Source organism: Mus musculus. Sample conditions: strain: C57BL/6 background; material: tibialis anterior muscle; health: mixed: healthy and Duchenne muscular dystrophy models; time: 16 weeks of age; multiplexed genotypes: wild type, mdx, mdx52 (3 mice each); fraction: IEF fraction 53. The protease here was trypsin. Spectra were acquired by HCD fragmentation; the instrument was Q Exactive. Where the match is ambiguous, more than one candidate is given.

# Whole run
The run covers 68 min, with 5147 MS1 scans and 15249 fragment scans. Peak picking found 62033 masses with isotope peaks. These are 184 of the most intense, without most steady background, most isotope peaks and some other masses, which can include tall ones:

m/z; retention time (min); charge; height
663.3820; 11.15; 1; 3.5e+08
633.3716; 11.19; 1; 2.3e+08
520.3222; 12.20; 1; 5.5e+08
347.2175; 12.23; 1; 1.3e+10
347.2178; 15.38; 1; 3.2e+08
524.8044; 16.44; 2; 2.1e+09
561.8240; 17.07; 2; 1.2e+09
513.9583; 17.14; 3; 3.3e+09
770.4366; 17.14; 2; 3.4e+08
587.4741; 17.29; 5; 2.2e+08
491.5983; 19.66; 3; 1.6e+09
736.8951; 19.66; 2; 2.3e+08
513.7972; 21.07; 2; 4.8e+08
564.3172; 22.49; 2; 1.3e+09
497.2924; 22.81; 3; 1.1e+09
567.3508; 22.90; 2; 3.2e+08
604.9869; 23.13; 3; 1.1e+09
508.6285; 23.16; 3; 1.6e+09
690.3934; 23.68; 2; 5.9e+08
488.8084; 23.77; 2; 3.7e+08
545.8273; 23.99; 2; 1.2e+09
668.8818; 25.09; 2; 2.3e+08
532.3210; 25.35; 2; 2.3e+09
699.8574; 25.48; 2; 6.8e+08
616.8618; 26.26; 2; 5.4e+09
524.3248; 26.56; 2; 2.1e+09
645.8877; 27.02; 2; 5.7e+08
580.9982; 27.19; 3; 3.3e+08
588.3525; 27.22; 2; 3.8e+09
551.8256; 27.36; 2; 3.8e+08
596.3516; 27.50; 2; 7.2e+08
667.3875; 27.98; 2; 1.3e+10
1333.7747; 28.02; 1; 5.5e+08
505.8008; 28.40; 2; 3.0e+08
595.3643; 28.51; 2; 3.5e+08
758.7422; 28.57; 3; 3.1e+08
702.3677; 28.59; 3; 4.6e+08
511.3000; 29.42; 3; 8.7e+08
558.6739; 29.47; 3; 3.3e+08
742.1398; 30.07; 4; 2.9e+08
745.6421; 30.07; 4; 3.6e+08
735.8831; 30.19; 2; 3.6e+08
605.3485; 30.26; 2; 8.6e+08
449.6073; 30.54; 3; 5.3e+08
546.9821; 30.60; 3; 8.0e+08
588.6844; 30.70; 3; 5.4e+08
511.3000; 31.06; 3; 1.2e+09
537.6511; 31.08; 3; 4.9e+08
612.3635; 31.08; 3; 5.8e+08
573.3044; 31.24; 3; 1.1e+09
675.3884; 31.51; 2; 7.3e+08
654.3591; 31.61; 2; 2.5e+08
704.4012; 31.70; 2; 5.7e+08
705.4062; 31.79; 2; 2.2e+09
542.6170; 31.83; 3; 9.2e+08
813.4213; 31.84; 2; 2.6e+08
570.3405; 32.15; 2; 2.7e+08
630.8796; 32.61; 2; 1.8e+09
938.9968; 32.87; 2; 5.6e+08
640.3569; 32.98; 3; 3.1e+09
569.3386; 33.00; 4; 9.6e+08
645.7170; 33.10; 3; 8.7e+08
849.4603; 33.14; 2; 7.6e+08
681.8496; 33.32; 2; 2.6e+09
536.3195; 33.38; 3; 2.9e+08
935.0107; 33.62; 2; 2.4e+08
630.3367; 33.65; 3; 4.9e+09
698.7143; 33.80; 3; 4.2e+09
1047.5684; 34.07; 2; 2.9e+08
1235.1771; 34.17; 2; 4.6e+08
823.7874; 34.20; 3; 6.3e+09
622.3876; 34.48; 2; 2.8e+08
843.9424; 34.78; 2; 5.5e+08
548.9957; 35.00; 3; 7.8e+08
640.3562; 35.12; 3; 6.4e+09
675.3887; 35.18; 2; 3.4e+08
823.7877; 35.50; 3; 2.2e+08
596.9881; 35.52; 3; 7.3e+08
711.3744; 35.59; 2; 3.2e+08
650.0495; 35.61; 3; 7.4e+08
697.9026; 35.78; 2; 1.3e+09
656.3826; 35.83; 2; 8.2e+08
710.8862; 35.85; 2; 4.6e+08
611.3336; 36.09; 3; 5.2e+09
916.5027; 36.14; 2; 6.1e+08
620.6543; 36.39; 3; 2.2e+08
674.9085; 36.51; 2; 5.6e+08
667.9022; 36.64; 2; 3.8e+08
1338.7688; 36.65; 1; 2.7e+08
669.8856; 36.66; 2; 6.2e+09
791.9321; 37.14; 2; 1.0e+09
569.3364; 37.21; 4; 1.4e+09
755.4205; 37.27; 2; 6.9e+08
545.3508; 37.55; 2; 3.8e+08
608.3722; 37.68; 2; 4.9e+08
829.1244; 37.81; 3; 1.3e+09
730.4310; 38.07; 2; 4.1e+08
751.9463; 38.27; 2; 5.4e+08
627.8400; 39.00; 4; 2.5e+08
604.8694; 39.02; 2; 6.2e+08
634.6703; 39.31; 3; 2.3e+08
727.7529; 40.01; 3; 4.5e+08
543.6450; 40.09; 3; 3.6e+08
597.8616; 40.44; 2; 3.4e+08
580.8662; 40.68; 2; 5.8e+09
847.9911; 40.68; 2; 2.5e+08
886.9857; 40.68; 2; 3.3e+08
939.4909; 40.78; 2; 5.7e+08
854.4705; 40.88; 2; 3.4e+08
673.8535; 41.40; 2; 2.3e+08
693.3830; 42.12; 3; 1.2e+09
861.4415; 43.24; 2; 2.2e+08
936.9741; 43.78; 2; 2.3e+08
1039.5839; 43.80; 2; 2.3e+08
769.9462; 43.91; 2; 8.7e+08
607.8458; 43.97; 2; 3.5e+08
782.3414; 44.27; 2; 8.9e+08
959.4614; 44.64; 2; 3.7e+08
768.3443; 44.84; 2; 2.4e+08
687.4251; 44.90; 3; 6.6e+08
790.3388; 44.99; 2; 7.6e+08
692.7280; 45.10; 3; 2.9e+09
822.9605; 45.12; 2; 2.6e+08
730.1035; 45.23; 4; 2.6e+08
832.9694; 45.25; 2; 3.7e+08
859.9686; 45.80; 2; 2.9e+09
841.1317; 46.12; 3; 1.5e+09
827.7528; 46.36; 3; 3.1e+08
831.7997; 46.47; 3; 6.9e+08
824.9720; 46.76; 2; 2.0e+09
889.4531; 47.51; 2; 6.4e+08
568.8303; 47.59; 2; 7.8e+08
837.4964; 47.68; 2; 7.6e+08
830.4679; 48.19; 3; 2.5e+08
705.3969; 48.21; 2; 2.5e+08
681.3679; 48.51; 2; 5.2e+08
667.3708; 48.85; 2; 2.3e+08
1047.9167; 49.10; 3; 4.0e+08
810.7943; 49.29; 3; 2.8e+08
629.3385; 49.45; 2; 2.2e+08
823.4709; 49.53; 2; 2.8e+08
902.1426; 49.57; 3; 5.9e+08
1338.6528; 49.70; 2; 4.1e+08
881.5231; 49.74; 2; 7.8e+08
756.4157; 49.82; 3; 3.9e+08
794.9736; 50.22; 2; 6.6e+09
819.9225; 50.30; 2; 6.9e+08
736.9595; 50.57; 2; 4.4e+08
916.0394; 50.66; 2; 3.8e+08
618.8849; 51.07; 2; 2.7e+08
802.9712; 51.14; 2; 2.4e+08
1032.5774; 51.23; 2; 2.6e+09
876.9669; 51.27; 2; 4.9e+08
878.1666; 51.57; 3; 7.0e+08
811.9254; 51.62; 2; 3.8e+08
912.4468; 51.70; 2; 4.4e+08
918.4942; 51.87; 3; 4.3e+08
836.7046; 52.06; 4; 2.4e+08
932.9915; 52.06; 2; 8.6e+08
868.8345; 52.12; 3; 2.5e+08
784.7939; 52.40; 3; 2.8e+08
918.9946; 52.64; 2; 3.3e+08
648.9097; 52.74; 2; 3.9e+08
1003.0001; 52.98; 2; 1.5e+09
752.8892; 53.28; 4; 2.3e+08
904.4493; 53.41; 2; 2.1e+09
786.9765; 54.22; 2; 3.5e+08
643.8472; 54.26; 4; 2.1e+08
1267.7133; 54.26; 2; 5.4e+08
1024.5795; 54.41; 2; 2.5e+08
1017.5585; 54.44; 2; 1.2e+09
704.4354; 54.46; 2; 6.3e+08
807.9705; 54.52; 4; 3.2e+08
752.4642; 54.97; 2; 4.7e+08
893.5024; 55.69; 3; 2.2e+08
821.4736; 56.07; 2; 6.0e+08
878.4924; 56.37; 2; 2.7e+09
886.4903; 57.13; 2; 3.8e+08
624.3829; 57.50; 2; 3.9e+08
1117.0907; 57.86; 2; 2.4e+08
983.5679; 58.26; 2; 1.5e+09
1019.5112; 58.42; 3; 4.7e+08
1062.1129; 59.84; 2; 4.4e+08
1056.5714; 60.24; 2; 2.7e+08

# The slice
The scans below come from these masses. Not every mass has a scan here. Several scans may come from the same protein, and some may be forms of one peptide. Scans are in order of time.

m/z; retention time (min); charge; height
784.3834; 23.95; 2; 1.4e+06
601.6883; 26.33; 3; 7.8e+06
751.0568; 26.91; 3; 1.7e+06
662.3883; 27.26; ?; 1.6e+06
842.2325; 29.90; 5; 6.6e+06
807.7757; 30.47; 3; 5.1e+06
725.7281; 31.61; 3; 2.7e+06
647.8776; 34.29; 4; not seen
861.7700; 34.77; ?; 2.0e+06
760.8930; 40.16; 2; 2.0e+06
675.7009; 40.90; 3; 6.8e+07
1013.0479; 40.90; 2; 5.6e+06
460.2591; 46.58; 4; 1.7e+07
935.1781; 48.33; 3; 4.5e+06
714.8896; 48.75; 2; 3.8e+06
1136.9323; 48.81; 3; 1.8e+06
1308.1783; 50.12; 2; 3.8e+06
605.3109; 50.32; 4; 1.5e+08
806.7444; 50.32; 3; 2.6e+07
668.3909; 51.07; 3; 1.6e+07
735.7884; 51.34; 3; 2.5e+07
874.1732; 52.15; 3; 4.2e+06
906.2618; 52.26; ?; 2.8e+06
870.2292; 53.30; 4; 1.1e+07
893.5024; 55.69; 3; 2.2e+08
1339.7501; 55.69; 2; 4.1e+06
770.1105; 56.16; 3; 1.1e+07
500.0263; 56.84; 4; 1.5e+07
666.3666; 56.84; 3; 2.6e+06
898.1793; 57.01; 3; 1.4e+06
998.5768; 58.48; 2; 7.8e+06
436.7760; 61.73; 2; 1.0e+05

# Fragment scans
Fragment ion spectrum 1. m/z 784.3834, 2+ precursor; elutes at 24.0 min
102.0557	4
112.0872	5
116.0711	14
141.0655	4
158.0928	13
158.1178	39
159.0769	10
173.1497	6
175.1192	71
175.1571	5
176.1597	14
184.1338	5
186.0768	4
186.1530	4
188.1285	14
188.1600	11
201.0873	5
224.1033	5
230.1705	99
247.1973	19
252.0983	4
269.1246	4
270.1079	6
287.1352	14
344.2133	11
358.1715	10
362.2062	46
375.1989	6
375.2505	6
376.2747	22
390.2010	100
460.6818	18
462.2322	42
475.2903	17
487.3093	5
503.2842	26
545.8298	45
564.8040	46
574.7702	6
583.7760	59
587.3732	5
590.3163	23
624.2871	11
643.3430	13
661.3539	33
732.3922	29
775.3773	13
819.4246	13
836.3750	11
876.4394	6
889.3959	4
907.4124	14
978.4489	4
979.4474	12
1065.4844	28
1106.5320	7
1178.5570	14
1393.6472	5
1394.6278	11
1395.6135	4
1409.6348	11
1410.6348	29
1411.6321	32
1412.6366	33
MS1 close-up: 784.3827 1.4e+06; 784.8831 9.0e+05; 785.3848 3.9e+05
Fragment ions: y1 +R (175.1192) | y3 +AE (375.1989) | y4 +S (462.2322) | y8 (836.3750) | y9 +A (907.4124) | y10 +A (978.4489) | y11 +S (1065.4844) | y12 +L (1178.5570) | b1 +(+229.16)-C(+57.02) (390.2010) | b2 +L (503.2842) | b3 +S (590.3163) | b4 +A (661.3539) | b5 +A (732.3922) | b6 +S (819.4246) | b7 +G (876.4394) | b9 +TE (1106.5320) | b12 +SAE (1393.6472) | y1-NH3 (158.0928) | y2-NH3 (287.1352) | y3-NH3 (358.1715) | y9-H2O (889.3959) | b4-H2O (643.3430) | a1 (362.2062) | a2 (475.2903) | parent-H2O++ (775.3773) | SA-H2O internal (141.0655) | SA internal (159.0769) | AE internal (201.0873) | Imm-E (102.0557) | Imm-R-NH3 (112.0872) | intact tag (230.1705)
Call: (+229.16)-C(+57.02)LSAASGTESAER, very strong

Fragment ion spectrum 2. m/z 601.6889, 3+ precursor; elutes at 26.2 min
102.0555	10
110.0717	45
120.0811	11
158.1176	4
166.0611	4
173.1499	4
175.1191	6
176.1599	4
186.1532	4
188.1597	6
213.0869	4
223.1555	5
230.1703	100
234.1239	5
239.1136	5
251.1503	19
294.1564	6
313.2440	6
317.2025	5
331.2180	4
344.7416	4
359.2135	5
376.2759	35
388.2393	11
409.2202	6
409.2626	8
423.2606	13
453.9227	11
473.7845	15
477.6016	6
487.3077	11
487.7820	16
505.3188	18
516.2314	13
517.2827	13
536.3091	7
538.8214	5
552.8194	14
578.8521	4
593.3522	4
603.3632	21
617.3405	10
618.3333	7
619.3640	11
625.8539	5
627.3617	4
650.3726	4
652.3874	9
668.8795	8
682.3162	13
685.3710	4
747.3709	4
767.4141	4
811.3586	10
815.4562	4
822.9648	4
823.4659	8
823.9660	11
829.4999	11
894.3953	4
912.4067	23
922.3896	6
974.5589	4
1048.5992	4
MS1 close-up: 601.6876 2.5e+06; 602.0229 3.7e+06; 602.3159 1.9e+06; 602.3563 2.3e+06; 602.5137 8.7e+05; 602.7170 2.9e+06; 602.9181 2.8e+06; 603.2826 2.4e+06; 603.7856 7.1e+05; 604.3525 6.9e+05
Fragment ions: y1 +K(+229.16) (376.2759) | y2 +E (505.3188) | y3 +N (619.3640) | y5 +PL (829.4999) | b1 +(+229.16)-E (359.2135) | b3++ +K(+229.16)E (423.2606) | b4 +E (974.5589) | b4++ (487.7820) | b5++ +P (536.3091) | y2-H2O (487.3077) | a1 (331.2180) | Imm-E (102.0555) | intact tag (230.1703)
Call: (+229.16)-EK(+229.16)EEPLNEK(+229.16), very strong

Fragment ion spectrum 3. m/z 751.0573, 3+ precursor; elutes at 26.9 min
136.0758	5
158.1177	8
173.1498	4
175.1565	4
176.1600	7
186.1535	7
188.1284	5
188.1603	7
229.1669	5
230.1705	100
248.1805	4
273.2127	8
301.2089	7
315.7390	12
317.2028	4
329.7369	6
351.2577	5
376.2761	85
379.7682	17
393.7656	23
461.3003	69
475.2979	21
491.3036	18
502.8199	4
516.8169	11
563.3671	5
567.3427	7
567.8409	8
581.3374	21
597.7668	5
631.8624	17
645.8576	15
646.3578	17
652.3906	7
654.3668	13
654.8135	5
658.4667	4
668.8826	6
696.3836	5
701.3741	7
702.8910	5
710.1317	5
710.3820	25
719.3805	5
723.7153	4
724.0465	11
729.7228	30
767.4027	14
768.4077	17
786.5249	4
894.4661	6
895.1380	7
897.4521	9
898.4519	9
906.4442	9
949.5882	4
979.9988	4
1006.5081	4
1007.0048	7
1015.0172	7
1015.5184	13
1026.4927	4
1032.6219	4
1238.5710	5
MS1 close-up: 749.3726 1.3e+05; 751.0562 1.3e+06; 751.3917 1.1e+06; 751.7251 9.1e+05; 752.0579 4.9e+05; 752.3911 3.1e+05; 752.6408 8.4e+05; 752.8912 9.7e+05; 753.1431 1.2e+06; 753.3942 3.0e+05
Fragment ions: y1 +K(+229.16) (376.2761) | y2 +D (491.3036) | y3 +Y (654.3668) | y4 +N (768.4077) | y5 +E (897.4521) | y6 +E (1026.4927) | b1 +(+229.16)-A (301.2089) | b2 +K(+229.16) (658.4667) | b2++ (329.7369) | b3 +Q (786.5249) | b3++ (393.7656) | b4 +Y (949.5882) | b4++ (475.2979) | y8-CH4SO (1238.5710) | b5-CH4SO (1032.6219) | a1 (273.2127) | parent-CH4SO+++ (729.7228) | Imm-Y (136.0758) | intact tag (230.1705) | y5 M+1 (898.4519)
Call: (+229.16)-AK(+229.16)QYM(+15.99)EEENYDK(+229.16), very strong

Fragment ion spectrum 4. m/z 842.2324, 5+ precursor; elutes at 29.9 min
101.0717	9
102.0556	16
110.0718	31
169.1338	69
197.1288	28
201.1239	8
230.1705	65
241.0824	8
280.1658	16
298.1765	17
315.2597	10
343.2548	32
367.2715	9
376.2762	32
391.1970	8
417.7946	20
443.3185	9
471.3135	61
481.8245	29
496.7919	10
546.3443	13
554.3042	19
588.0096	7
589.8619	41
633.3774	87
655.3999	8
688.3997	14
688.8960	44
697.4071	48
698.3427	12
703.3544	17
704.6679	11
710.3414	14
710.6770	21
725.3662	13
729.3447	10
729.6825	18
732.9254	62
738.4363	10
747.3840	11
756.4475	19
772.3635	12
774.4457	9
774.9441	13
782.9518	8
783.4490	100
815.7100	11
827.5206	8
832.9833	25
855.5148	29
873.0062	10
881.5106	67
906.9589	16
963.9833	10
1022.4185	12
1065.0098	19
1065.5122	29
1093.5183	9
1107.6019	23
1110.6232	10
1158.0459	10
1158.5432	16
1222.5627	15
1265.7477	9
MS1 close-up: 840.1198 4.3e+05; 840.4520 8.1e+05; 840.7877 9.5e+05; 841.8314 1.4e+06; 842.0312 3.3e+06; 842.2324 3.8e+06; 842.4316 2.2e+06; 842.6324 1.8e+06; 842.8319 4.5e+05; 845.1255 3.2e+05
Fragment ions: y1 +K(+229.16) (376.2762) | y2++ +K(+229.16) (367.2715) | y3++ +T (417.7946) | y4++ +Q (481.8245) | y5++ +E (546.3443) | y6++ +S (589.8619) | y7 +S (1265.7477) | y7++ (633.3774) | y8++ +Q (697.4071) | y9++ +A (732.9254) | y10++ +T (783.4490) | y11++ +V (832.9833) | y12++ +P (881.5106) | y12+++ (588.0096) | b1 +(+229.16)-L (343.2548) | b2 +Q (471.3135) | b4 +PS (655.3999) | b5 +T (756.4475) | b6 +V (855.5148) | b7++ +H (496.7919) | b8 +D (1107.6019) | b8++ (554.3042) | b13++ (906.9589) | b15++ +GG (963.9833) | b17++ +SD (1065.0098) | b17+++ (710.3414) | b18++ +G (1093.5183) | b18+++ (729.3447) | b19++ +E (1158.0459) | b19+++ (772.3635) | b20++ +E (1222.5627) | y8-H2O++ (688.3997) | y8-NH3++ (688.8960) | y10-H2O++ (774.4457) | b5-H2O (738.4363) | a1 (315.2597) | a2 (443.3185) | a6 (827.5206) | PV-CO internal (169.1338) | PV internal (197.1288) | TV internal (201.1239) | PVT-H2O internal (280.1658) | PVT internal (298.1765) | Imm-Q (101.0717) | Imm-E (102.0556) | Imm-H (110.0718) | intact tag (230.1705) | b17+++ M+1 (710.6770) | b18+++ M+1 (729.6825) | y10-H2O++ M+1 (774.9441) | b17++ M+1 (1065.5122) | b19++ M+1 (1158.5432)
Call: (+229.16)-LQPSTVHDYRQEEGGSDGEEPVTAQSSEQTK(+229.16)K(+229.16) at M+2, very strong

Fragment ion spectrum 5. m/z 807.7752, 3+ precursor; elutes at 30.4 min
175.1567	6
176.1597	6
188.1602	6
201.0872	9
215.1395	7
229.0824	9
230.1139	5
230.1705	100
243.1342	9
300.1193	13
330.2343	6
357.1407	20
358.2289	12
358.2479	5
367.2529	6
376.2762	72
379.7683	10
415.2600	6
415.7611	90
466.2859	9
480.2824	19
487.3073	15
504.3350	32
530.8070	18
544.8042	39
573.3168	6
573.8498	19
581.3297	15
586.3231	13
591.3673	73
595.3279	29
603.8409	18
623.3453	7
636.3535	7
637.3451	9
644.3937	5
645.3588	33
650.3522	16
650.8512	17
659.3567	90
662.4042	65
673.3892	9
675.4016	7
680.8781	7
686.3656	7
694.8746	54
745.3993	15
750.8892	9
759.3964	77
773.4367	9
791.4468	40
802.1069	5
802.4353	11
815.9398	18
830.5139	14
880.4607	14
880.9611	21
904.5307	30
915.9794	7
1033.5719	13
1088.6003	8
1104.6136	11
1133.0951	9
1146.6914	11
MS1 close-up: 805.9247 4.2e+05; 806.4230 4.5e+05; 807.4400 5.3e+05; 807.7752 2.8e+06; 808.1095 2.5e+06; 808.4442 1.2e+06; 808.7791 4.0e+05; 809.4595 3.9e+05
Fragment ions: y1 +K(+229.16) (376.2762) | y2 +Q (504.3350) | y3 +S (591.3673) | y4 +A (662.4042) | y5 +E (791.4468) | y6 +L (904.5307) | y7 +E (1033.5719) | y8 +A (1104.6136) | b1 +(+229.16)-Q (358.2289) | b2++ +K(+229.16) (358.2479) | b3 +D (830.5139) | b3++ (415.7611) | b4++ +E (480.2824) | b5 +E (1088.6003) | b5++ (544.8042) | b6++ +T (595.3279) | b7++ +Q (659.3567) | b8++ +A (694.8746) | b9++ +E (759.3964) | b10++ +L (815.9398) | b11++ +E (880.4607) | b12++ +A (915.9794) | y2-NH3 (487.3073) | y4-H2O (644.3937) | y5-H2O (773.4367) | b6-H2O++ (586.3231) | b7-H2O++ (650.3522) | b8-NH3++ (686.3656) | b9-NH3++ (750.8892) | a1 (330.2343) | parent-NH3+++ (802.1069) | AE internal (201.0872) | EL-CO internal (215.1395) | TQ internal (230.1139) | EL internal (243.1342) | intact tag (230.1705) | b7-H2O++ M+1 (650.8512) | parent-NH3+++ M+1 (802.4353) | b11++ M+1 (880.9611)
Call: (+229.16)-QK(+229.16)DEETQAELEASQK(+229.16), moderate

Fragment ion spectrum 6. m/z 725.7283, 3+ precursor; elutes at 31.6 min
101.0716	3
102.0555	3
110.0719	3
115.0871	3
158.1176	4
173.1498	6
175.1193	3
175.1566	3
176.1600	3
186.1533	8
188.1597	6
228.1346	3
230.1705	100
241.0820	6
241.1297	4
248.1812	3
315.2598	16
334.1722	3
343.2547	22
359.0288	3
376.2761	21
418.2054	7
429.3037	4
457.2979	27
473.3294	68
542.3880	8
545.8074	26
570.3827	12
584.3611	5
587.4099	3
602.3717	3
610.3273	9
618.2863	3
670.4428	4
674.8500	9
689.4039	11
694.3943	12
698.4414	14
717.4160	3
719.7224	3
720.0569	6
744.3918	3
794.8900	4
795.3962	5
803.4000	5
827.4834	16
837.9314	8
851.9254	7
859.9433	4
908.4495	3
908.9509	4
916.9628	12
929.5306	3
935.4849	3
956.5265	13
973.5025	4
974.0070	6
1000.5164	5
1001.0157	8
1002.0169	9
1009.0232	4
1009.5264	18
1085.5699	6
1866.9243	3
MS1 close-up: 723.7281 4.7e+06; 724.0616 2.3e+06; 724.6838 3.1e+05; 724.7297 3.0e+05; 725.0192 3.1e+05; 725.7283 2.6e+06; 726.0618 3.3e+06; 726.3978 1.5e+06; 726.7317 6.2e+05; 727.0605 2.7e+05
Fragment ions: y1 +K(+229.16) (376.2761) | y2 +P (473.3294) | y3 +E (602.3717) | y4 +S (689.4039) | y8++ (545.8074) | y9++ +E (610.3273) | y10++ +E (674.8500) | y12++ +QE (803.4000) | y13++ +L (859.9433) | y14++ +N (916.9628) | b1 +(+229.16)-L (343.2547) | b2 +N (457.2979) | b3 +L (570.3827) | b4 +Q (698.4414) | b5 +E (827.4834) | b6 +E (956.5265) | b7 +E (1085.5699) | b13++ (851.9254) | y3-H2O (584.3611) | y6-NH3 (929.5306) | y12-NH3++ (794.8900) | y14-NH3++ (908.4495) | a1 (315.2598) | a2 (429.3037) | a3 (542.3880) | a4 (670.4428) | parent-H2O+++ (719.7224) | parent-NH3+++ (720.0569) | NL internal (228.1346) | Imm-Q (101.0716) | Imm-E (102.0555) | intact tag (230.1705) | y12-NH3++ M+1 (795.3962) | y14-NH3++ M+1 (908.9509)
Call: (+229.16)-LNLQEEEGSTRSEPK(+229.16), very strong

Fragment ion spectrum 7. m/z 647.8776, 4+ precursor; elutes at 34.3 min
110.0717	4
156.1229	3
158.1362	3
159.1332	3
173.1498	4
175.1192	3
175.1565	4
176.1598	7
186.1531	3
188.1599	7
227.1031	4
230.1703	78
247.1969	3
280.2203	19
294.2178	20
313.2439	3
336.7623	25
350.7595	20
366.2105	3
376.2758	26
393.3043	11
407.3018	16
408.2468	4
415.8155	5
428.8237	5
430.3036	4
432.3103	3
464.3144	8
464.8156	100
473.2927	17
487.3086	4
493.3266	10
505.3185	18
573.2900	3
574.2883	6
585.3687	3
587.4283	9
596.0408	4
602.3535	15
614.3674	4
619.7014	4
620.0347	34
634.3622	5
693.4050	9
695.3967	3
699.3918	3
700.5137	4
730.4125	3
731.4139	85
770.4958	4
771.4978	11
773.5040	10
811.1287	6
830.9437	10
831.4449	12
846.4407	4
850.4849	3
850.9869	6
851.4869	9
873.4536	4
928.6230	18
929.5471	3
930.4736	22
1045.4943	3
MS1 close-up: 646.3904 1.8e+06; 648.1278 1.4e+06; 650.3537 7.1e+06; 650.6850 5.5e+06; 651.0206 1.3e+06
Fragment ions: y1 +K(+229.16) (376.2758) | y2 +E (505.3185) | y3 +E (634.3622) | y4 +P (731.4139) | y4++ (366.2105) | y5 +D (846.4407) | y6++ +K(+229.16) (602.3535) | y11++ (830.9437) | b1 +(+229.16)-K(+229.16) (587.4283) | b1++ (294.2178) | b2 +L (700.5137) | b2++ (350.7595) | b3++ +L (407.3018) | b4 +D (928.6230) | b4++ (464.8156) | b5++ +G (493.3266) | b7++ +PS (585.3687) | b9++ +TD (693.4050) | b11++ +K(+229.16)D (929.5471) | b11+++ (620.0347) | b13+++ +PE (695.3967) | y2-H2O (487.3086) | PE internal (227.1031) | DK(+229.16) internal (473.2927) | K(+229.16)DPE internal (699.3918) | PSTDK(+229.16)D internal (873.4536) | intact tag (230.1703) | y11++ M+1 (831.4449)
Call: (+229.16)-K(+229.16)LLDGPSTDK(+229.16)DPEEK(+229.16), very strong

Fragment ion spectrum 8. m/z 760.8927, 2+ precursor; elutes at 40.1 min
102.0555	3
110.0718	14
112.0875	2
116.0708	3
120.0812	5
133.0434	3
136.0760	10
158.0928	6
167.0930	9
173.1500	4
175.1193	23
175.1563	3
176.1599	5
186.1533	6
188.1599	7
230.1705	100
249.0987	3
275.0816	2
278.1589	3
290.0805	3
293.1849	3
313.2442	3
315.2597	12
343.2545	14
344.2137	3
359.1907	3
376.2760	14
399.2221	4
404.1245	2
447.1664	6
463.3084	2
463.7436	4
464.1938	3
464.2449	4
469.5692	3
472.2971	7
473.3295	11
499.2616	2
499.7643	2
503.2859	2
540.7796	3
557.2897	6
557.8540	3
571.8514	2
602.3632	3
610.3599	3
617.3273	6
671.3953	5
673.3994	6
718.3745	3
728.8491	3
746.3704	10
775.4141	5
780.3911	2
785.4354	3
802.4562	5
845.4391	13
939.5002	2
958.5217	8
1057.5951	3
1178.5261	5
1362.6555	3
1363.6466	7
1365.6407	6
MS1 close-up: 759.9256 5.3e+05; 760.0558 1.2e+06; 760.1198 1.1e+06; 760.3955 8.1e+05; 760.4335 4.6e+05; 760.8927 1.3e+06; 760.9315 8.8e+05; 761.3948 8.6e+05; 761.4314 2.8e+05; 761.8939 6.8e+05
Fragment ions: y1 +R (175.1193) | y3 +C(+57.02)E (464.1938) | y6 +VLV (775.4141) | y9 +C(+57.02)NQ(+0.98) (1178.5261) | b1 +(+229.16)-I (343.2545) | b2 +C(+57.02) (503.2859) | b3 +N (617.3273) | b4 +Q(+0.98) (746.3704) | b5 +V (845.4391) | b6 +L (958.5217) | b7 +V (1057.5951) | y1-NH3 (158.0928) | y3-NH3 (447.1664) | a1 (315.2597) | a4 (718.3745) | C(+57.02)NQ(+0.98) internal (404.1245) | Imm-E (102.0555) | Imm-R-NH3 (112.0875) | Imm-C(cam) (133.0434) | intact tag (230.1705)
Call: (+229.16)-IC(+57.02)NQ(+0.98)VLVC(+57.02)ER, strong

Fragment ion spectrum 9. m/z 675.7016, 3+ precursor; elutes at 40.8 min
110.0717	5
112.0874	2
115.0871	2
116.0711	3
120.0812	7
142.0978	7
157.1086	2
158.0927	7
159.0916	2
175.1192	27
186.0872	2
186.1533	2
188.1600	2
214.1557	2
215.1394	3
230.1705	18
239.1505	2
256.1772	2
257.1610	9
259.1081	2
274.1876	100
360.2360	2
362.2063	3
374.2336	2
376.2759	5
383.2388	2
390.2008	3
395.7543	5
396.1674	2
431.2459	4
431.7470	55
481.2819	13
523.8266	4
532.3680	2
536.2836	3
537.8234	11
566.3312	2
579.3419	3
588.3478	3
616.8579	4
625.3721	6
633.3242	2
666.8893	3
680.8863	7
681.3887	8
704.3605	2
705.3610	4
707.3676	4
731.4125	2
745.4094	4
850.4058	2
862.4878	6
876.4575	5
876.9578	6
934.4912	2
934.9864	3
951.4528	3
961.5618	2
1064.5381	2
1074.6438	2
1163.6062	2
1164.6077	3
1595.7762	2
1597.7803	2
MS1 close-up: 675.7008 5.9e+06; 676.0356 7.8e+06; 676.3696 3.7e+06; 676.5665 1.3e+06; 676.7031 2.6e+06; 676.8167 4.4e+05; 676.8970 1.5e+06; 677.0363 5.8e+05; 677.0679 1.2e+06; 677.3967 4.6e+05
Fragment ions: y1 +R (175.1192) | y2 +V (274.1876) | y4 +FD (536.2836) | y7 +GQE (850.4058) | y8 +T (951.4528) | y9 +L (1064.5381) | y10 +V (1163.6062) | b1 +(+229.16)-C(+57.02) (390.2008) | b2++ +K(+229.16) (374.2336) | b3 +D (862.4878) | b3++ (431.7470) | b4 +V (961.5618) | b4++ (481.2819) | b5 +L (1074.6438) | b5++ (537.8234) | b6++ +T (588.3478) | b7++ +G (616.8579) | b8++ +Q (680.8863) | b9++ +E (745.4094) | b11++ +FD (876.4575) | y1-H2O (157.1086) | y1-NH3 (158.0927) | y2-H2O (256.1772) | y2-NH3 (257.1610) | b6-H2O++ (579.3419) | a1 (362.2063) | GQ internal (186.0872) | LT internal (215.1394) | Imm-R-NH3 (112.0874) | Imm-F (120.0812) | intact tag (230.1705) | b8++ M+1 (681.3887) | b11++ M+1 (876.9578) | y10 M+1 (1164.6077)
Call: (+229.16)-C(+57.02)K(+229.16)DVLTGQEFDVR, very strong

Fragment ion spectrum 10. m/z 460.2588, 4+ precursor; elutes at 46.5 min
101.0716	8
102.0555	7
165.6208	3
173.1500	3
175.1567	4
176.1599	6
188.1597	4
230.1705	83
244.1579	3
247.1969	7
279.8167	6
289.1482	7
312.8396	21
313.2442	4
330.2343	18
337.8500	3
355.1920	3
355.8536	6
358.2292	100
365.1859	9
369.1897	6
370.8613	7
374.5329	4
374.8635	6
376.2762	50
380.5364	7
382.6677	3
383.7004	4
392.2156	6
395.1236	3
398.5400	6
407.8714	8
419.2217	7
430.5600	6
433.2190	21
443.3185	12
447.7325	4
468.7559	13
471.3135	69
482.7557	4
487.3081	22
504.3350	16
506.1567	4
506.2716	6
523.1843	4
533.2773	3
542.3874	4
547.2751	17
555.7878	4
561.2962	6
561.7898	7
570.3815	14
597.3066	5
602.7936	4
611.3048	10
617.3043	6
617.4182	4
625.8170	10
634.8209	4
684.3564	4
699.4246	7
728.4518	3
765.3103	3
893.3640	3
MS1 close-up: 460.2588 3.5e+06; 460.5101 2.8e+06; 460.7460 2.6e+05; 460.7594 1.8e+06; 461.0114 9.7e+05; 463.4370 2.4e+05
Fragment ions: no assignments
Call: no confident match

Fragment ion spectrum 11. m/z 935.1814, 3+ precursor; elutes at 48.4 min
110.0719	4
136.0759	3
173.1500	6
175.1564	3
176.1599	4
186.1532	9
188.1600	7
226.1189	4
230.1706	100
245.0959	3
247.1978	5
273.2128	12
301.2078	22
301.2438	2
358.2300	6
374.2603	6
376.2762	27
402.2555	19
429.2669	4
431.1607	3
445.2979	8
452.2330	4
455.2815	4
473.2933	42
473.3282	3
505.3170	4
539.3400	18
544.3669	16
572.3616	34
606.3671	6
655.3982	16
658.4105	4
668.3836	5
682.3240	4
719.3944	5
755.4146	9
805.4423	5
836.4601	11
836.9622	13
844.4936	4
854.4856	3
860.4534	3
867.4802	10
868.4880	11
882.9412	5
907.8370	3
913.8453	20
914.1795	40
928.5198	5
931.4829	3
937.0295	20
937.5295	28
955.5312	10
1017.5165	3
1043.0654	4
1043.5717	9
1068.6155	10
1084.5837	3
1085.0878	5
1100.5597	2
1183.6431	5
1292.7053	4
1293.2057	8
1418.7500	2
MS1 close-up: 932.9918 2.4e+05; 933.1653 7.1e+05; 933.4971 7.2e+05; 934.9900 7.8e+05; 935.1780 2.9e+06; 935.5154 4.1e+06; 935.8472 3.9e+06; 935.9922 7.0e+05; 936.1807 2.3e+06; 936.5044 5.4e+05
Fragment ions: y1 +K(+229.16) (376.2762) | y2 +Y (539.3400) | y3 +E (668.3836) | y4 +S (755.4146) | y6 +SL (955.5312) | y7 +I (1068.6155) | y8 +D (1183.6431) | y10++ +FK(+229.16) (844.4936) | y12++ +GQ (937.0295) | y14++ +PD (1043.0654) | b1 +(+229.16)-A (301.2078) | b2 +T (402.2555) | b3 +A (473.2933) | b4 +V (572.3616) | b5 +M(+15.99) (719.3944) | b7 +PD (931.4829) | y6-H2O (937.5295) | y12-NH3++ (928.5198) | b3-H2O (455.2815) | b5-CH4SO (655.3982) | b7-CH4SO (867.4802) | a1 (273.2128) | a2 (374.2603) | a3 (445.2979) | a4 (544.3669) | parent-CH4SO+++ (913.8453) | M(+15.99)P internal (245.0959) | Imm-Y (136.0759) | intact tag (230.1706) | b7-CH4SO M+1 (868.4880) | parent-CH4SO+++ M+1 (914.1795) | y14++ M+1 (1043.5717)
Call: (+229.16)-ATAVM(+15.99)PDGQFK(+229.16)DISLSEYK(+229.16), very strong

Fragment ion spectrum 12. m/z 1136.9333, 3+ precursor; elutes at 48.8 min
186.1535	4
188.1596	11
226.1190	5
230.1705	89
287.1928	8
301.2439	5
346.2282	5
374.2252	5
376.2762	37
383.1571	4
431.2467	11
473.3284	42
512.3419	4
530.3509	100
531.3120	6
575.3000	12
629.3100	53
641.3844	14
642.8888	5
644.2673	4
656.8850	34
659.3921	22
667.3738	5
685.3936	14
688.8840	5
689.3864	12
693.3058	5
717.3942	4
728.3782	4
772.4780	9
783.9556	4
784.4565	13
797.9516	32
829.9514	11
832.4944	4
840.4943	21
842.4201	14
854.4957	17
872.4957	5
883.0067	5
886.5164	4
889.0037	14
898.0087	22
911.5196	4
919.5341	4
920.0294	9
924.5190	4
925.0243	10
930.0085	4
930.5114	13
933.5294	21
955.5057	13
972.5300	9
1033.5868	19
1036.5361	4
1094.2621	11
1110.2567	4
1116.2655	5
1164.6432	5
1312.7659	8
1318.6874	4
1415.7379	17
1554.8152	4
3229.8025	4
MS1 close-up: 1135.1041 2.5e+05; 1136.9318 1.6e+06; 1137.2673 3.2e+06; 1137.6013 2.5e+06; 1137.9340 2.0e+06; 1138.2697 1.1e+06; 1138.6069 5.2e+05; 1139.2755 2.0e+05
Fragment ions: y1 +K(+229.16) (376.2762) | y2 +P (473.3284) | y3 +G (530.3509) | y4 +E (659.3921) | y5 +L (772.4780) | y6 +N (886.5164) | y7 +F (1033.5868) | b1 +(+229.16)-G (287.1928) | b2 +S (374.2252) | b3 +G (431.2467) | b5 +M(+15.99)D (693.3058) | b9++ (688.8840) | b10++ +G (717.3942) | b12++ +PQ (829.9514) | b14++ +IS (930.0085) | y3-H2O (512.3419) | y4-H2O (641.3844) | y10-CH4SO (1318.6874) | y11-CH4SO (1415.7379) | b5-CH4SO (629.3100) | b6-CH4SO (728.3782) | b7-CH4SO (842.4201) | b8-CH4SO (955.5057) | b9-CH4SO (1312.7659) | a2 (346.2282) | intact tag (230.1705)
Call: (+229.16)-GSGM(+15.99)DVNLK(+229.16)GPQISAPSM(+15.99)DFNLEGPK(+229.16), very strong

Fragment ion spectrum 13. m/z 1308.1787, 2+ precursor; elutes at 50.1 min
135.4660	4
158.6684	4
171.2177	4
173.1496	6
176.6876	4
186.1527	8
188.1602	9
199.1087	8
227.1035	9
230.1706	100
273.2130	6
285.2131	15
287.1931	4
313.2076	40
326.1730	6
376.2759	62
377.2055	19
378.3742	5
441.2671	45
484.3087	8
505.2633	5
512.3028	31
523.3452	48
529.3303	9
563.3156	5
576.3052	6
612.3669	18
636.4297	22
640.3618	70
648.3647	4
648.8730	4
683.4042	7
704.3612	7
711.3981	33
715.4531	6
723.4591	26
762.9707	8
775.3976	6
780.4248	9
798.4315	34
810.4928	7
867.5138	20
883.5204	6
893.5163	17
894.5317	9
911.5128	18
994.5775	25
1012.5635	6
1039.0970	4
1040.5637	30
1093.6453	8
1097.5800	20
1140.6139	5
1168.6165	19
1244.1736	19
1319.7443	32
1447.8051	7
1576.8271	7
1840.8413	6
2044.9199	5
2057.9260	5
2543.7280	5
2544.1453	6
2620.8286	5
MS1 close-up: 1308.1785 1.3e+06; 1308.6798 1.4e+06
Fragment ions: y1 +K(+229.16) (376.2759) | y2 +F (523.3452) | y3 +L (636.4297) | y4 +S (723.4591) | y5 +S (810.4928) | b1 +(+229.16)-M(+15.99) (377.2055) | b2 +Q (505.2633) | b3 +A (576.3052) | b4 +Q (704.3612) | b5 +A (775.3976) | y7-CH4SO (994.5775) | y7-H2O (1040.5637) | y8-CH4SO (1093.6453) | y8-NH3 (1140.6139) | y10-CH4SO (1319.7443) | y12-CH4SO (1447.8051) | b2-CH4SO (441.2671) | b3-CH4SO (512.3028) | b4-CH4SO (640.3618) | b5-CH4SO (711.3981) | b6-CH4SO (798.4315) | b7-CH4SO (911.5128) | b9-CH4SO (1097.5800) | b10-CH4SO (1168.6165) | PEV internal (326.1730) | intact tag (230.1706)
Call: (+229.16)-M(+15.99)QAQASIEGAPEVTM(+15.99)SSLFK(+229.16), very strong

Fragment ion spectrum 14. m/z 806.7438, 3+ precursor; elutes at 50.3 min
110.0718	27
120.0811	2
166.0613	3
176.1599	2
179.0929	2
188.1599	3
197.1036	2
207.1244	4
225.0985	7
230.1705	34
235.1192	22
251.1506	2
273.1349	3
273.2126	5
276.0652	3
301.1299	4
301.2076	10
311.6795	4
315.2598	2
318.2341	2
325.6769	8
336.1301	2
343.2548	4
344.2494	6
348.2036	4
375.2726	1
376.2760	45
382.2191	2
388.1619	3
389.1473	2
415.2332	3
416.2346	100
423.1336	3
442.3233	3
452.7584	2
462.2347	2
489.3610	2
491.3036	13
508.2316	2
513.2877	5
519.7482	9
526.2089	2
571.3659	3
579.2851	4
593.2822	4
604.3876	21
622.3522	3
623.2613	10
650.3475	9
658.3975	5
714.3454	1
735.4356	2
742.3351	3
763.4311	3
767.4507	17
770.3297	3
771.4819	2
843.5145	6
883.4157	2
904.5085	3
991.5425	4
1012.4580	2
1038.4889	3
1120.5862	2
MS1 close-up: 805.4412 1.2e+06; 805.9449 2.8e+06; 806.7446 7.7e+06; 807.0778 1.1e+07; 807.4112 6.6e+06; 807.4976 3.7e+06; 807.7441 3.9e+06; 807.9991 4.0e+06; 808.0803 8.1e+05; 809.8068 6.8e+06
Fragment ions: y1 +K(+229.16) (376.2760) | y2 +D (491.3036) | y3 +L (604.3876) | y4 +Y (767.4507) | y5 +H (904.5085) | y5++ (452.7584) | y6 +S (991.5425) | y7 +E (1120.5862) | b1 +(+229.16)-A (301.2076) | b2 +D (416.2346) | b3 +P (513.2877) | b4 +H (650.3475) | b4++ (325.6769) | b5 +L (763.4311) | b5++ (382.2191) | b6++ +C(+57.02) (462.2347) | b7 +D (1038.4889) | b7++ (519.7482) | b8++ +F (593.2822) | b10++ +LE (714.3454) | a1 (273.2126) | a4 (622.3522) | a5 (735.4356) | SH-CO internal (197.1036) | PH-CO internal (207.1244) | SH internal (225.0985) | PH internal (235.1192) | HL internal (251.1506) | HY-CO internal (273.1349) | C(+57.02)D internal (276.0652) | HY internal (301.1299) | PHL internal (348.2036) | SHY internal (388.1619) | LC(+57.02)D internal (389.1473) | C(+57.02)DF internal (423.1336) | PHLC(+57.02) internal (508.2316) | HLC(+57.02)D internal (526.2089) | PHLC(+57.02)D internal (623.2613) | PHLC(+57.02)DF internal (770.3297) | Imm-H (110.0718) | Imm-F (120.0811) | intact tag (230.1705)
Call: (+229.16)-ADPHLC(+57.02)DFLESHYLDK(+229.16), very strong
Likely also present: (+229.16)-LVESLPQEIK(+229.16)/2 at m/z 807.50, with b2 (442.3233) | y2 (489.3610) | b3 (571.3659) | b4 (658.3975) | b5 (771.4819) | y5 (843.5145)

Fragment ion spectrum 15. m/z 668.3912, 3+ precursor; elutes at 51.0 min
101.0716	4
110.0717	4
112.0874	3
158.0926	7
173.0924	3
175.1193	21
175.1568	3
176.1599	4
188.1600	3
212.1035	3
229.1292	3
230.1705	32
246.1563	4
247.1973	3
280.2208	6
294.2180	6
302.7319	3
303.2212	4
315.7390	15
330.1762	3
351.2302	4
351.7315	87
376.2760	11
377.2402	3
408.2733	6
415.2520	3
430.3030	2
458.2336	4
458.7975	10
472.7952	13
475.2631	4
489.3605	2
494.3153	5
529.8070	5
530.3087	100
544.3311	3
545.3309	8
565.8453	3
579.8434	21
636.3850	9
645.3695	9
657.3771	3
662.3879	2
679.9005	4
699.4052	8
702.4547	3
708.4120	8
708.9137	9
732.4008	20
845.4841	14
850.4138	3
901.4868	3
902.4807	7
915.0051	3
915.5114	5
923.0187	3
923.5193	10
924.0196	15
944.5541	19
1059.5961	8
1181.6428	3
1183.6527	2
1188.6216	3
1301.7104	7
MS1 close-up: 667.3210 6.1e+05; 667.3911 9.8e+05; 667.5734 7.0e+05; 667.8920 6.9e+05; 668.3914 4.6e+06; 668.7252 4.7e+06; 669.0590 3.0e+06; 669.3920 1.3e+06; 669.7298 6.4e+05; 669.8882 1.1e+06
Fragment ions: y1 +R (175.1193) | y2 +A (246.1563) | y4 +QT (475.2631) | y6 +GI (645.3695) | y7 +S (732.4008) | y8 +L (845.4841) | y9 +V (944.5541) | y11 +ED (1188.6216) | y12 +I (1301.7104) | b1++ +(+229.16)-K(+229.16) (294.2180) | b2 +D (702.4547) | b2++ (351.7315) | b3++ +I (408.2733) | b4++ +E (472.7952) | b5++ +D (530.3087) | b6++ +V (579.8434) | b7++ +L (636.3850) | b8++ +S (679.9005) | b9++ +G (708.4120) | y1-NH3 (158.0926) | y2-NH3 (229.1292) | y3-NH3 (330.1762) | y4-NH3 (458.2336) | b9-H2O++ (699.4052) | parent-H2O+++ (662.3879) | TA internal (173.0924) | Imm-Q (101.0716) | Imm-R-NH3 (112.0874) | intact tag (230.1705) | b9++ M+1 (708.9137)
Call: (+229.16)-K(+229.16)DIEDVLSGIQTAR, very strong

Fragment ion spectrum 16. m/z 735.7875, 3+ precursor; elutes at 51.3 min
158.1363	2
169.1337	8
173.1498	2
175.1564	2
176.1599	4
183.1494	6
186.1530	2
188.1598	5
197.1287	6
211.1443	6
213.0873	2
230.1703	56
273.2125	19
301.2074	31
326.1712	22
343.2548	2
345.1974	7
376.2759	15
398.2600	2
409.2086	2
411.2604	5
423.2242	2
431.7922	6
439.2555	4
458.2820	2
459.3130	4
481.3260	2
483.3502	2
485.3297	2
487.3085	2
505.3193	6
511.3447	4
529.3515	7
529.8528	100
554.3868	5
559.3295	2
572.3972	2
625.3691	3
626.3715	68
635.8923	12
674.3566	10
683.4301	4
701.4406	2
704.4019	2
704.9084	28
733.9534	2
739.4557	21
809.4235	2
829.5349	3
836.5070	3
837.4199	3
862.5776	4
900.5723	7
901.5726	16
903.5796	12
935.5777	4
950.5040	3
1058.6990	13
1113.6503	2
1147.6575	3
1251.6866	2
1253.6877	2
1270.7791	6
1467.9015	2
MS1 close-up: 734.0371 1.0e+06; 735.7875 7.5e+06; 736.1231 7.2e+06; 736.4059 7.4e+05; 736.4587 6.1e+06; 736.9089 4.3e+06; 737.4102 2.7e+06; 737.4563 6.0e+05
Fragment ions: y1 +K(+229.16) (376.2759) | y2 +E (505.3193) | y3 +K(+229.16) (862.5776) | y3++ (431.7922) | y4++ +V (481.3260) | y5 +P (1058.6990) | y5++ (529.8528) | y7 +PD (1270.7791) | y7++ (635.8923) | y9++ +PV (733.9534) | b1 +(+229.16)-A (301.2074) | b2 +P (398.2600) | b3 +L (511.3447) | b4 +D (626.3715) | b5 +I (739.4557) | b6 +P (836.5070) | b7 +V (935.5777) | b9 +PD (1147.6575) | y2-H2O (487.3085) | a1 (273.2125) | a3 (483.3502) | PV-CO internal (169.1337) | PL-CO internal (183.1494) | PV internal (197.1287) | PL internal (211.1443) | PD internal (213.0873) | PLD internal (326.1712) | PVPD internal (409.2086) | PLDI internal (439.2555) | PVK(+229.16) internal (554.3868) | PVK(+229.16)E internal (683.4301) | intact tag (230.1703)
Call: (+229.16)-APLDIPVPDPVK(+229.16)EK(+229.16), very strong

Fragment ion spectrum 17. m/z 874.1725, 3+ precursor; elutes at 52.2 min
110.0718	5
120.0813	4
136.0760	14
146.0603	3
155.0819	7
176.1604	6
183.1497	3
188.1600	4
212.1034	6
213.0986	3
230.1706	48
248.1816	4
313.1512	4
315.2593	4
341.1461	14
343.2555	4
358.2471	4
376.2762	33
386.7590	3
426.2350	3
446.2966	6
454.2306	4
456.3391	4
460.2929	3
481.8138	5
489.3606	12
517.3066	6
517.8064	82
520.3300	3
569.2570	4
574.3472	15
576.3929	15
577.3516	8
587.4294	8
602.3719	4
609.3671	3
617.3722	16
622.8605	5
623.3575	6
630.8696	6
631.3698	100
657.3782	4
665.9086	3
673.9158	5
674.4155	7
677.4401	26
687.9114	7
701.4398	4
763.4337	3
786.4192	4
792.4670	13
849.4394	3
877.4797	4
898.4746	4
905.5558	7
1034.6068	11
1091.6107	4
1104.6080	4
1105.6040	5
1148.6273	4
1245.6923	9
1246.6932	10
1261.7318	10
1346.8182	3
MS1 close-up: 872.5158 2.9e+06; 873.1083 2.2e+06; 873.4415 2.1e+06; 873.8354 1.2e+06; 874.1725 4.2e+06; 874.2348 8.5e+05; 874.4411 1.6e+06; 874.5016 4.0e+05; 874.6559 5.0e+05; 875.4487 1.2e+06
Fragment ions: y1 +K(+229.16) (376.2762) | y2 +L (489.3606) | y3 +S (576.3929) | y4 +T (677.4401) | y5 +D (792.4670) | y6 +I (905.5558) | y8 +GE (1091.6107) | y9 +G (1148.6273) | y10 +P (1245.6923) | b1 +(+229.16)-K(+229.16) (587.4294) | b2++ +Q (358.2471) | b3++ +G (386.7590) | b4++ +F (460.2929) | b5 +D (1034.6068) | b5++ (517.8064) | b6++ +L (574.3472) | b7 +N (1261.7318) | b7++ (631.3698) | b8++ +I (687.9114) | b7-NH3++ (622.8605) | PG internal (155.0819) | PGG internal (212.1034) | PGGE internal (341.1461) | PGGEI internal (454.2306) | PGGEID internal (569.2570) | Imm-F (120.0813) | intact tag (230.1706) | b7-NH3++ M+1 (623.3575) | y10 M+1 (1246.6932)
Call: (+229.16)-K(+229.16)QGFDLNIPGGEIDTSLK(+229.16) at M+1, strong; or (+229.16)-K(+229.16)QGFDLNIPGEGIDTSLK(+229.16) at M+1, very weak

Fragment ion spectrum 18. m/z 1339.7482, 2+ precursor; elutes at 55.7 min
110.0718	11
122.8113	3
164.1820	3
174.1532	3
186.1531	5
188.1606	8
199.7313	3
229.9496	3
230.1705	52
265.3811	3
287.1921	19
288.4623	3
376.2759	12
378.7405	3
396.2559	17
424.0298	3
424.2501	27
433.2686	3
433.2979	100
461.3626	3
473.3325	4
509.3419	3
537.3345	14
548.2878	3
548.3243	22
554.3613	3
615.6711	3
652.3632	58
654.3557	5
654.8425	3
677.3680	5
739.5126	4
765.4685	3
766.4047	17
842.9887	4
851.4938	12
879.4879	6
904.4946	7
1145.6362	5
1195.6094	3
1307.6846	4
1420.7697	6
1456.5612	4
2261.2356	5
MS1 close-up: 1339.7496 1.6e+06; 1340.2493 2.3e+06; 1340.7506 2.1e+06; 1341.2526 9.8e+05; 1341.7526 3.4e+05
Fragment ions: y1 +K(+229.16) (376.2759) | y2 +G (433.2979) | y3 +N(+0.98) (548.3243) | y4 +E (677.3680) | y6 +NI (904.4946) | y9 +GAI (1145.6362) | b1 +(+229.16)-G (287.1921) | b2 +H (424.2501) | b3 +L (537.3345) | b4 +D (652.3632) | b5 +N (766.4047) | b6 +I (879.4879) | b10 (1307.6846) | b10++ (654.3557) | b11 +L (1420.7697) | a2 (396.2559) | a3 (509.3419) | a6 (851.4938) | Imm-H (110.0718) | intact tag (230.1705)
Call: (+229.16)-GHLDNISNNLLIGAINIEN(+0.98)GK(+229.16), very strong

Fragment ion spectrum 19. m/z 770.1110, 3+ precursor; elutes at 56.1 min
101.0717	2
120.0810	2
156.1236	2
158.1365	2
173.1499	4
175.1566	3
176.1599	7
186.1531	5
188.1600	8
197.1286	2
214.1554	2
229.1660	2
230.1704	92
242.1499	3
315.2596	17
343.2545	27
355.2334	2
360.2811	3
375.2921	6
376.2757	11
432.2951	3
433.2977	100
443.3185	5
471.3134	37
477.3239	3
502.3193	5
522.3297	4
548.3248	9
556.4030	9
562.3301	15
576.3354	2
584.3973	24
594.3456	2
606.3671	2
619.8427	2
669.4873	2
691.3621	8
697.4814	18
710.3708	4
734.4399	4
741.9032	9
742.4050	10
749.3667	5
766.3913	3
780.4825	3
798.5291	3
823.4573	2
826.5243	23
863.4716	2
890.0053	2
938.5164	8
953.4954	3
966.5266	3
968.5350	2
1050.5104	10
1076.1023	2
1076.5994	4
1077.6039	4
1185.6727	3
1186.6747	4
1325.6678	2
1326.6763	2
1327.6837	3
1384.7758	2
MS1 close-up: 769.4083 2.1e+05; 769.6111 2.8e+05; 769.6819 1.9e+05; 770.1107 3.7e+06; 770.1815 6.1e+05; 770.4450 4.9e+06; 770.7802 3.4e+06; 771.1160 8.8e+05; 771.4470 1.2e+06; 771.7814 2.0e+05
Fragment ions: y1 +K(+229.16) (376.2757) | y2 +G (433.2977) | y3 +D (548.3248) | y4 +W(+31.99) (766.3913) | y5++ +K(+229.16) (562.3301) | y6++ +D (619.8427) | y8++ +PF (741.9032) | b1 +(+229.16)-L (343.2545) | b2 +Q (471.3134) | b3 +L (584.3973) | b4 +L (697.4814) | b5 +E (826.5243) | b8 +PFD (1185.6727) | b11++ +K(+229.16)W(+31.99)D (938.5164) | y4-NH3 (749.3667) | a1 (315.2596) | a2 (443.3185) | a3 (556.4030) | a4 (669.4873) | a5 (798.5291) | QL-CO internal (214.1554) | QL internal (242.1499) | QLL internal (355.2334) | K(+229.16)W(+31.99) internal (576.3354) | DK(+229.16)W(+31.99) internal (691.3621) | PFDK(+229.16)W(+31.99)D internal (1050.5104) | Imm-Q (101.0717) | Imm-F (120.0810) | intact tag (230.1704) | y8++ M+1 (742.4050) | b8 M+1 (1186.6747)
Call: (+229.16)-LQLLEPFDK(+229.16)W(+31.99)DGK(+229.16), strong

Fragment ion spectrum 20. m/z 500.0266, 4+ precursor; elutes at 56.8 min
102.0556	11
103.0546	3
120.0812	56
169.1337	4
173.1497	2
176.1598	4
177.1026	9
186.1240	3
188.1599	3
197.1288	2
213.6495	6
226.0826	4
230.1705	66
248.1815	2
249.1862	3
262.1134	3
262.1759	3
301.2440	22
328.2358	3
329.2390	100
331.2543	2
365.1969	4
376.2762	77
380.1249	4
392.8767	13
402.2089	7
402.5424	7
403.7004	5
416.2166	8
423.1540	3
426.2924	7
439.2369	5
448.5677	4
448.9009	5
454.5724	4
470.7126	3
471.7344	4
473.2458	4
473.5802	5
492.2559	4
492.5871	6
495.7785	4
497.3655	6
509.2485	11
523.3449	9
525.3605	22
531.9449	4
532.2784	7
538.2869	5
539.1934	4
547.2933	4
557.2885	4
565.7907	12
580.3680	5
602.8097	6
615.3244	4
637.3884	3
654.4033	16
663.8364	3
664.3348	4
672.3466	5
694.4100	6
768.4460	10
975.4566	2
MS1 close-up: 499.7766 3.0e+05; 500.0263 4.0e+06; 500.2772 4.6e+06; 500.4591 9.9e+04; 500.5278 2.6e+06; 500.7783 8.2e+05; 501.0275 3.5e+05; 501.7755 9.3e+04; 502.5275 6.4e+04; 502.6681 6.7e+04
Fragment ions: y1 +K(+229.16) (376.2762) | y2 +F (523.3449) | y2++ (262.1759) | y3 +G (580.3680) | y4 +G (637.3884) | y5 +G (694.4100) | y8++ +GE(+37.95)V (509.2485) | y9++ +L (565.7907) | y10++ +V (615.3244) | y11++ +N (672.3466) | b1 +(+229.16)-V (329.2390) | b2 +P (426.2924) | b3 +V (525.3605) | b4 +E (654.4033) | b5 +N (768.4460) | y7-H2O++ (471.7344) | y11-NH3++ (663.8364) | a1 (301.2440) | a3 (497.3655) | PV-CO internal (169.1337) | PV internal (197.1288) | Imm-E (102.0556) | Imm-F (120.0812) | intact tag (230.1705) | y11-NH3++ M+1 (664.3348)
Call: (+229.16)-VPVENVLGEVGGGFK(+229.16) plus a calcium ion in place of two protons (+37.947 Da), site not determined, strong

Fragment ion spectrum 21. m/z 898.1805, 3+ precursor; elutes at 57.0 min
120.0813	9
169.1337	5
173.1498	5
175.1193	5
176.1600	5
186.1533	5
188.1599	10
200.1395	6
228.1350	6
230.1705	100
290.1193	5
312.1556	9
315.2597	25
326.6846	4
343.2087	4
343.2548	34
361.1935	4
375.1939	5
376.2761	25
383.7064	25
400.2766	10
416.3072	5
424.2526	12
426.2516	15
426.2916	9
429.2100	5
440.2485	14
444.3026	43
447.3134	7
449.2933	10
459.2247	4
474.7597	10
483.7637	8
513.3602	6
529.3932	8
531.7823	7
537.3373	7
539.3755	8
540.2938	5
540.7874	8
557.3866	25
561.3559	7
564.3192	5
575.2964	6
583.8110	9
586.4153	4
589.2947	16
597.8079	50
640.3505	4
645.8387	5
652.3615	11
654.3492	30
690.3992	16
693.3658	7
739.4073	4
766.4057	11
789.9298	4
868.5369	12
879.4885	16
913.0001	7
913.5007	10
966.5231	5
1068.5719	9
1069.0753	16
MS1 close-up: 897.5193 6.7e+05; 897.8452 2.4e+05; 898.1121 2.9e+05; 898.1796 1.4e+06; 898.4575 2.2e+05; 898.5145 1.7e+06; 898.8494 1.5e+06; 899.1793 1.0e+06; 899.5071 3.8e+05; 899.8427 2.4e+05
Fragment ions: y1 +K(+229.16) (376.2761) | y2 +A (447.3134) | y3 +N (561.3559) | y4 +E (690.3992) | y9++ (739.4073) | y10++ +T (789.9298) | y12++ +FV (913.0001) | y15++ +PVD (1068.5719) | b1 +(+229.16)-I (343.2548) | b2 +T (444.3026) | b3 +L (557.3866) | b6 +PVD (868.5369) | b2-H2O (426.2916) | b3-H2O (539.3755) | a1 (315.2597) | a2 (416.3072) | a3 (529.3932) | PVD internal (312.1556) | PVDF internal (459.2247) | Imm-F (120.0813) | intact tag (230.1705) | y12++ M+1 (913.5007) | y15++ M+1 (1069.0753)
Call: (+229.16)-ITLPVDFVTAD(-18.01)K(+229.16)FDENAK(+229.16), weak; or (+229.16)-ITLPVDFVTADK(+229.16)FD(-18.01)ENAK(+229.16), weak

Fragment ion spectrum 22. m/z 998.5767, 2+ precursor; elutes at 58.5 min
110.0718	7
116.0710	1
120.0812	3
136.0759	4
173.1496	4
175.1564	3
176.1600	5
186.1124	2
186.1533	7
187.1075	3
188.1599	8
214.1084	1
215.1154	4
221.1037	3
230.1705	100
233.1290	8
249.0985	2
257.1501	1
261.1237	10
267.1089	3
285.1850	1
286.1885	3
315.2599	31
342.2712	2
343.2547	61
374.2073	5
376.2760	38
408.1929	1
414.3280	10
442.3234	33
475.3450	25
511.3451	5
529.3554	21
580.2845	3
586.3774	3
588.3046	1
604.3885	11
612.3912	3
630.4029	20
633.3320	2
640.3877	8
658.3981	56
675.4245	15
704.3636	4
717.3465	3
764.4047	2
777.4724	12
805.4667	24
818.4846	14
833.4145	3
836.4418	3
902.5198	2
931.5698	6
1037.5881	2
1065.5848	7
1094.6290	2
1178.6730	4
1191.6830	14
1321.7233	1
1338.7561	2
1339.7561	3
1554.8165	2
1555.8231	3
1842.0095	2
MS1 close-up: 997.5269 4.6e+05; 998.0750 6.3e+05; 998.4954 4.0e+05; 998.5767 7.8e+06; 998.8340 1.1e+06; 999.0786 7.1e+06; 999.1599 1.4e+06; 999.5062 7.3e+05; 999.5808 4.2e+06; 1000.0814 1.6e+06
Fragment ions: y1 +K(+229.16) (376.2760) | y2 +V (475.3450) | y3 +E (604.3885) | y4 +A (675.4245) | y5 +E(+14.02) (818.4846) | y6 +I (931.5698) | y7 +Y (1094.6290) | y8 +P (1191.6830) | y9 +F (1338.7561) | y11 +SE (1554.8165) | b1 +(+229.16)-L (343.2547) | b2 +V (442.3234) | b3 +S (529.3554) | b4 +E (658.3981) | b5 +F (805.4667) | b6 +P (902.5198) | b7 +Y (1065.5848) | b8 +I (1178.6730) | b9 +E(+14.02) (1321.7233) | y3-H2O (586.3774) | b3-H2O (511.3451) | b4-H2O (640.3877) | a1 (315.2599) | a2 (414.3280) | a4 (630.4029) | a5 (777.4724) | a7 (1037.5881) | VS internal (187.1075) | PY-CO internal (233.1290) | IE(+14.02) internal (257.1501) | PY internal (261.1237) | PYI internal (374.2073) | FPY internal (408.1929) | PYIE(+14.02)A internal (588.3046) | PYIE(+14.02)AE internal (717.3465) | Imm-F (120.0812) | Imm-Y (136.0759) | intact tag (230.1705) | y9 M+1 (1339.7561) | y11 M+1 (1555.8231)
Call: (+229.16)-LVSEFPYIE(+14.02)AEVK(+229.16), strong

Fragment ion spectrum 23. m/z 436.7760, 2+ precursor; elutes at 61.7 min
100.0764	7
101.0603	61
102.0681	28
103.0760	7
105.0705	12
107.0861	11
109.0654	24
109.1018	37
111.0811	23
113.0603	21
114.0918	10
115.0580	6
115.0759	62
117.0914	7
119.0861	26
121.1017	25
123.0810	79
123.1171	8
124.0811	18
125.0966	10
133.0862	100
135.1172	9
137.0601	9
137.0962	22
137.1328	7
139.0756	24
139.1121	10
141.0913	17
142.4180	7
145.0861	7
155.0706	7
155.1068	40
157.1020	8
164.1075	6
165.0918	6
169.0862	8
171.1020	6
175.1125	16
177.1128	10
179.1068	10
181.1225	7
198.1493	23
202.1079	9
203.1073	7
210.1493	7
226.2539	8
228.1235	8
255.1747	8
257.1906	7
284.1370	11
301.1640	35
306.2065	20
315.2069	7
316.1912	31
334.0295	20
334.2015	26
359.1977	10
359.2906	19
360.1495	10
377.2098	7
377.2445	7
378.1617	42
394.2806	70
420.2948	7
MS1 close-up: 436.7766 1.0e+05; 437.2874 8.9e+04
Fragment ions: no assignments
Call: unidentified

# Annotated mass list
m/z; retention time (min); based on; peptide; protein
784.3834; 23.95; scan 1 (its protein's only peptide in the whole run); (+229.16)-C(+57.02)LSAASGTESAER; Rbl2 (rests on one peptide)
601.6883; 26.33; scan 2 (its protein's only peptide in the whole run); (+229.16)-EK(+229.16)EEPLNEK(+229.16); Afg3l2 (rests on one peptide)
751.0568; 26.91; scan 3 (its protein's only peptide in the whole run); (+229.16)-AK(+229.16)QYM(+15.99)EEENYDK(+229.16); Tomm70 (rests on one peptide)
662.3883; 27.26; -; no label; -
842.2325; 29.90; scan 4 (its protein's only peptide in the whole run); (+229.16)-LQPSTVHDYRQEEGGSDGEEPVTAQSSEQTK(+229.16)K(+229.16) at M+2; Dst (rests on one peptide)
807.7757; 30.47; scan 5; (+229.16)-QK(+229.16)DEETQAELEASQK(+229.16) (uncertain); -
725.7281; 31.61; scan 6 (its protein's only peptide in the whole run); (+229.16)-LNLQEEEGSTRSEPK(+229.16); Ank3 (rests on one peptide)
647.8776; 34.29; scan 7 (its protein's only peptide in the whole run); (+229.16)-K(+229.16)LLDGPSTDK(+229.16)DPEEK(+229.16); Tcea1 (rests on one peptide)
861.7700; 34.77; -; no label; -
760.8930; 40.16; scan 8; (+229.16)-IC(+57.02)NQ(+0.98)VLVC(+57.02)ER; Sucla2
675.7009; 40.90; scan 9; (+229.16)-C(+57.02)K(+229.16)DVLTGQEFDVR; Gpd2
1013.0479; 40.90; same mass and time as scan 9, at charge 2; (+229.16)-C(+57.02)K(+229.16)DVLTGQEFDVR; Gpd2
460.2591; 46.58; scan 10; no label; -
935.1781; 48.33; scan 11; (+229.16)-ATAVM(+15.99)PDGQFK(+229.16)DISLSEYK(+229.16); Prdx1
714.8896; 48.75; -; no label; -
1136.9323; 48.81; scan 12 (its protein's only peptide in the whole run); (+229.16)-GSGM(+15.99)DVNLK(+229.16)GPQISAPSM(+15.99)DFNLEGPK(+229.16); Ahnak (rests on one peptide)
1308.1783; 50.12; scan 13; (+229.16)-M(+15.99)QAQASIEGAPEVTM(+15.99)SSLFK(+229.16); Slc25a25
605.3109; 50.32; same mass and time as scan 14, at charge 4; (+229.16)-ADPHLC(+57.02)DFLESHYLDK(+229.16); Ferritin (Q3UCL5)
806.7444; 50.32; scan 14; (+229.16)-ADPHLC(+57.02)DFLESHYLDK(+229.16); Ferritin (Q3UCL5)
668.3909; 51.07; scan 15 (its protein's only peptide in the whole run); (+229.16)-K(+229.16)DIEDVLSGIQTAR; Micu2 (rests on one peptide)
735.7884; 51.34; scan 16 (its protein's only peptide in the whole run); (+229.16)-APLDIPVPDPVK(+229.16)EK(+229.16); Psme1 (rests on one peptide)
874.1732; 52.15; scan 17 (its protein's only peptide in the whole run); (+229.16)-K(+229.16)QGFDLNIPGGEIDTSLK(+229.16) at M+1; Ahnak (rests on one peptide)
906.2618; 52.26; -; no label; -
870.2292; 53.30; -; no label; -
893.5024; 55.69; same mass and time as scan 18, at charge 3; (+229.16)-GHLDNISNNLLIGAINIEN(+0.98)GK(+229.16); Aco2
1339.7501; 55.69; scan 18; (+229.16)-GHLDNISNNLLIGAINIEN(+0.98)GK(+229.16); Aco2
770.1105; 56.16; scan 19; (+229.16)-LQLLEPFDK(+229.16)W(+31.99)DGK(+229.16); Aco2
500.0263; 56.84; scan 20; (+229.16)-VPVENVLGEVGGGFK(+229.16) plus a calcium ion in place of two protons (+37.947 Da), site not determined; Acad9
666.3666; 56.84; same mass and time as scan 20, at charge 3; (+229.16)-VPVENVLGEVGGGFK(+229.16) plus a calcium ion in place of two protons (+37.947 Da), site not determined; Acad9
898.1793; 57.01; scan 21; (+229.16)-ITLPVDFVTAD(-18.01)K(+229.16)FDENAK(+229.16) (site uncertain); Pgk1
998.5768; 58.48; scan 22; (+229.16)-LVSEFPYIE(+14.02)AEVK(+229.16); Gpd2
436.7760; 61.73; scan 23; no label; -

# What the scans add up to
- Scans 9 and 22: 2 peptides of Glycerol-3-phosphate dehydrogenase, mitochondrial (Gpd2, Q64521). These scans cover residues 270-282 and 526-538 of its 727 residues.
- Scans 12 and 17: 2 peptides of AHNAK nucleoprotein (Ahnak, E9Q616). These scans cover residues 4819-4836 and 5215-5240 of its 5656 residues.
- Scans 18 and 19: 2 peptides of Aconitate hydratase, mitochondrial (Aco2, Q99KI0). These scans cover residues 565-577 and 608-628 of its 780 residues.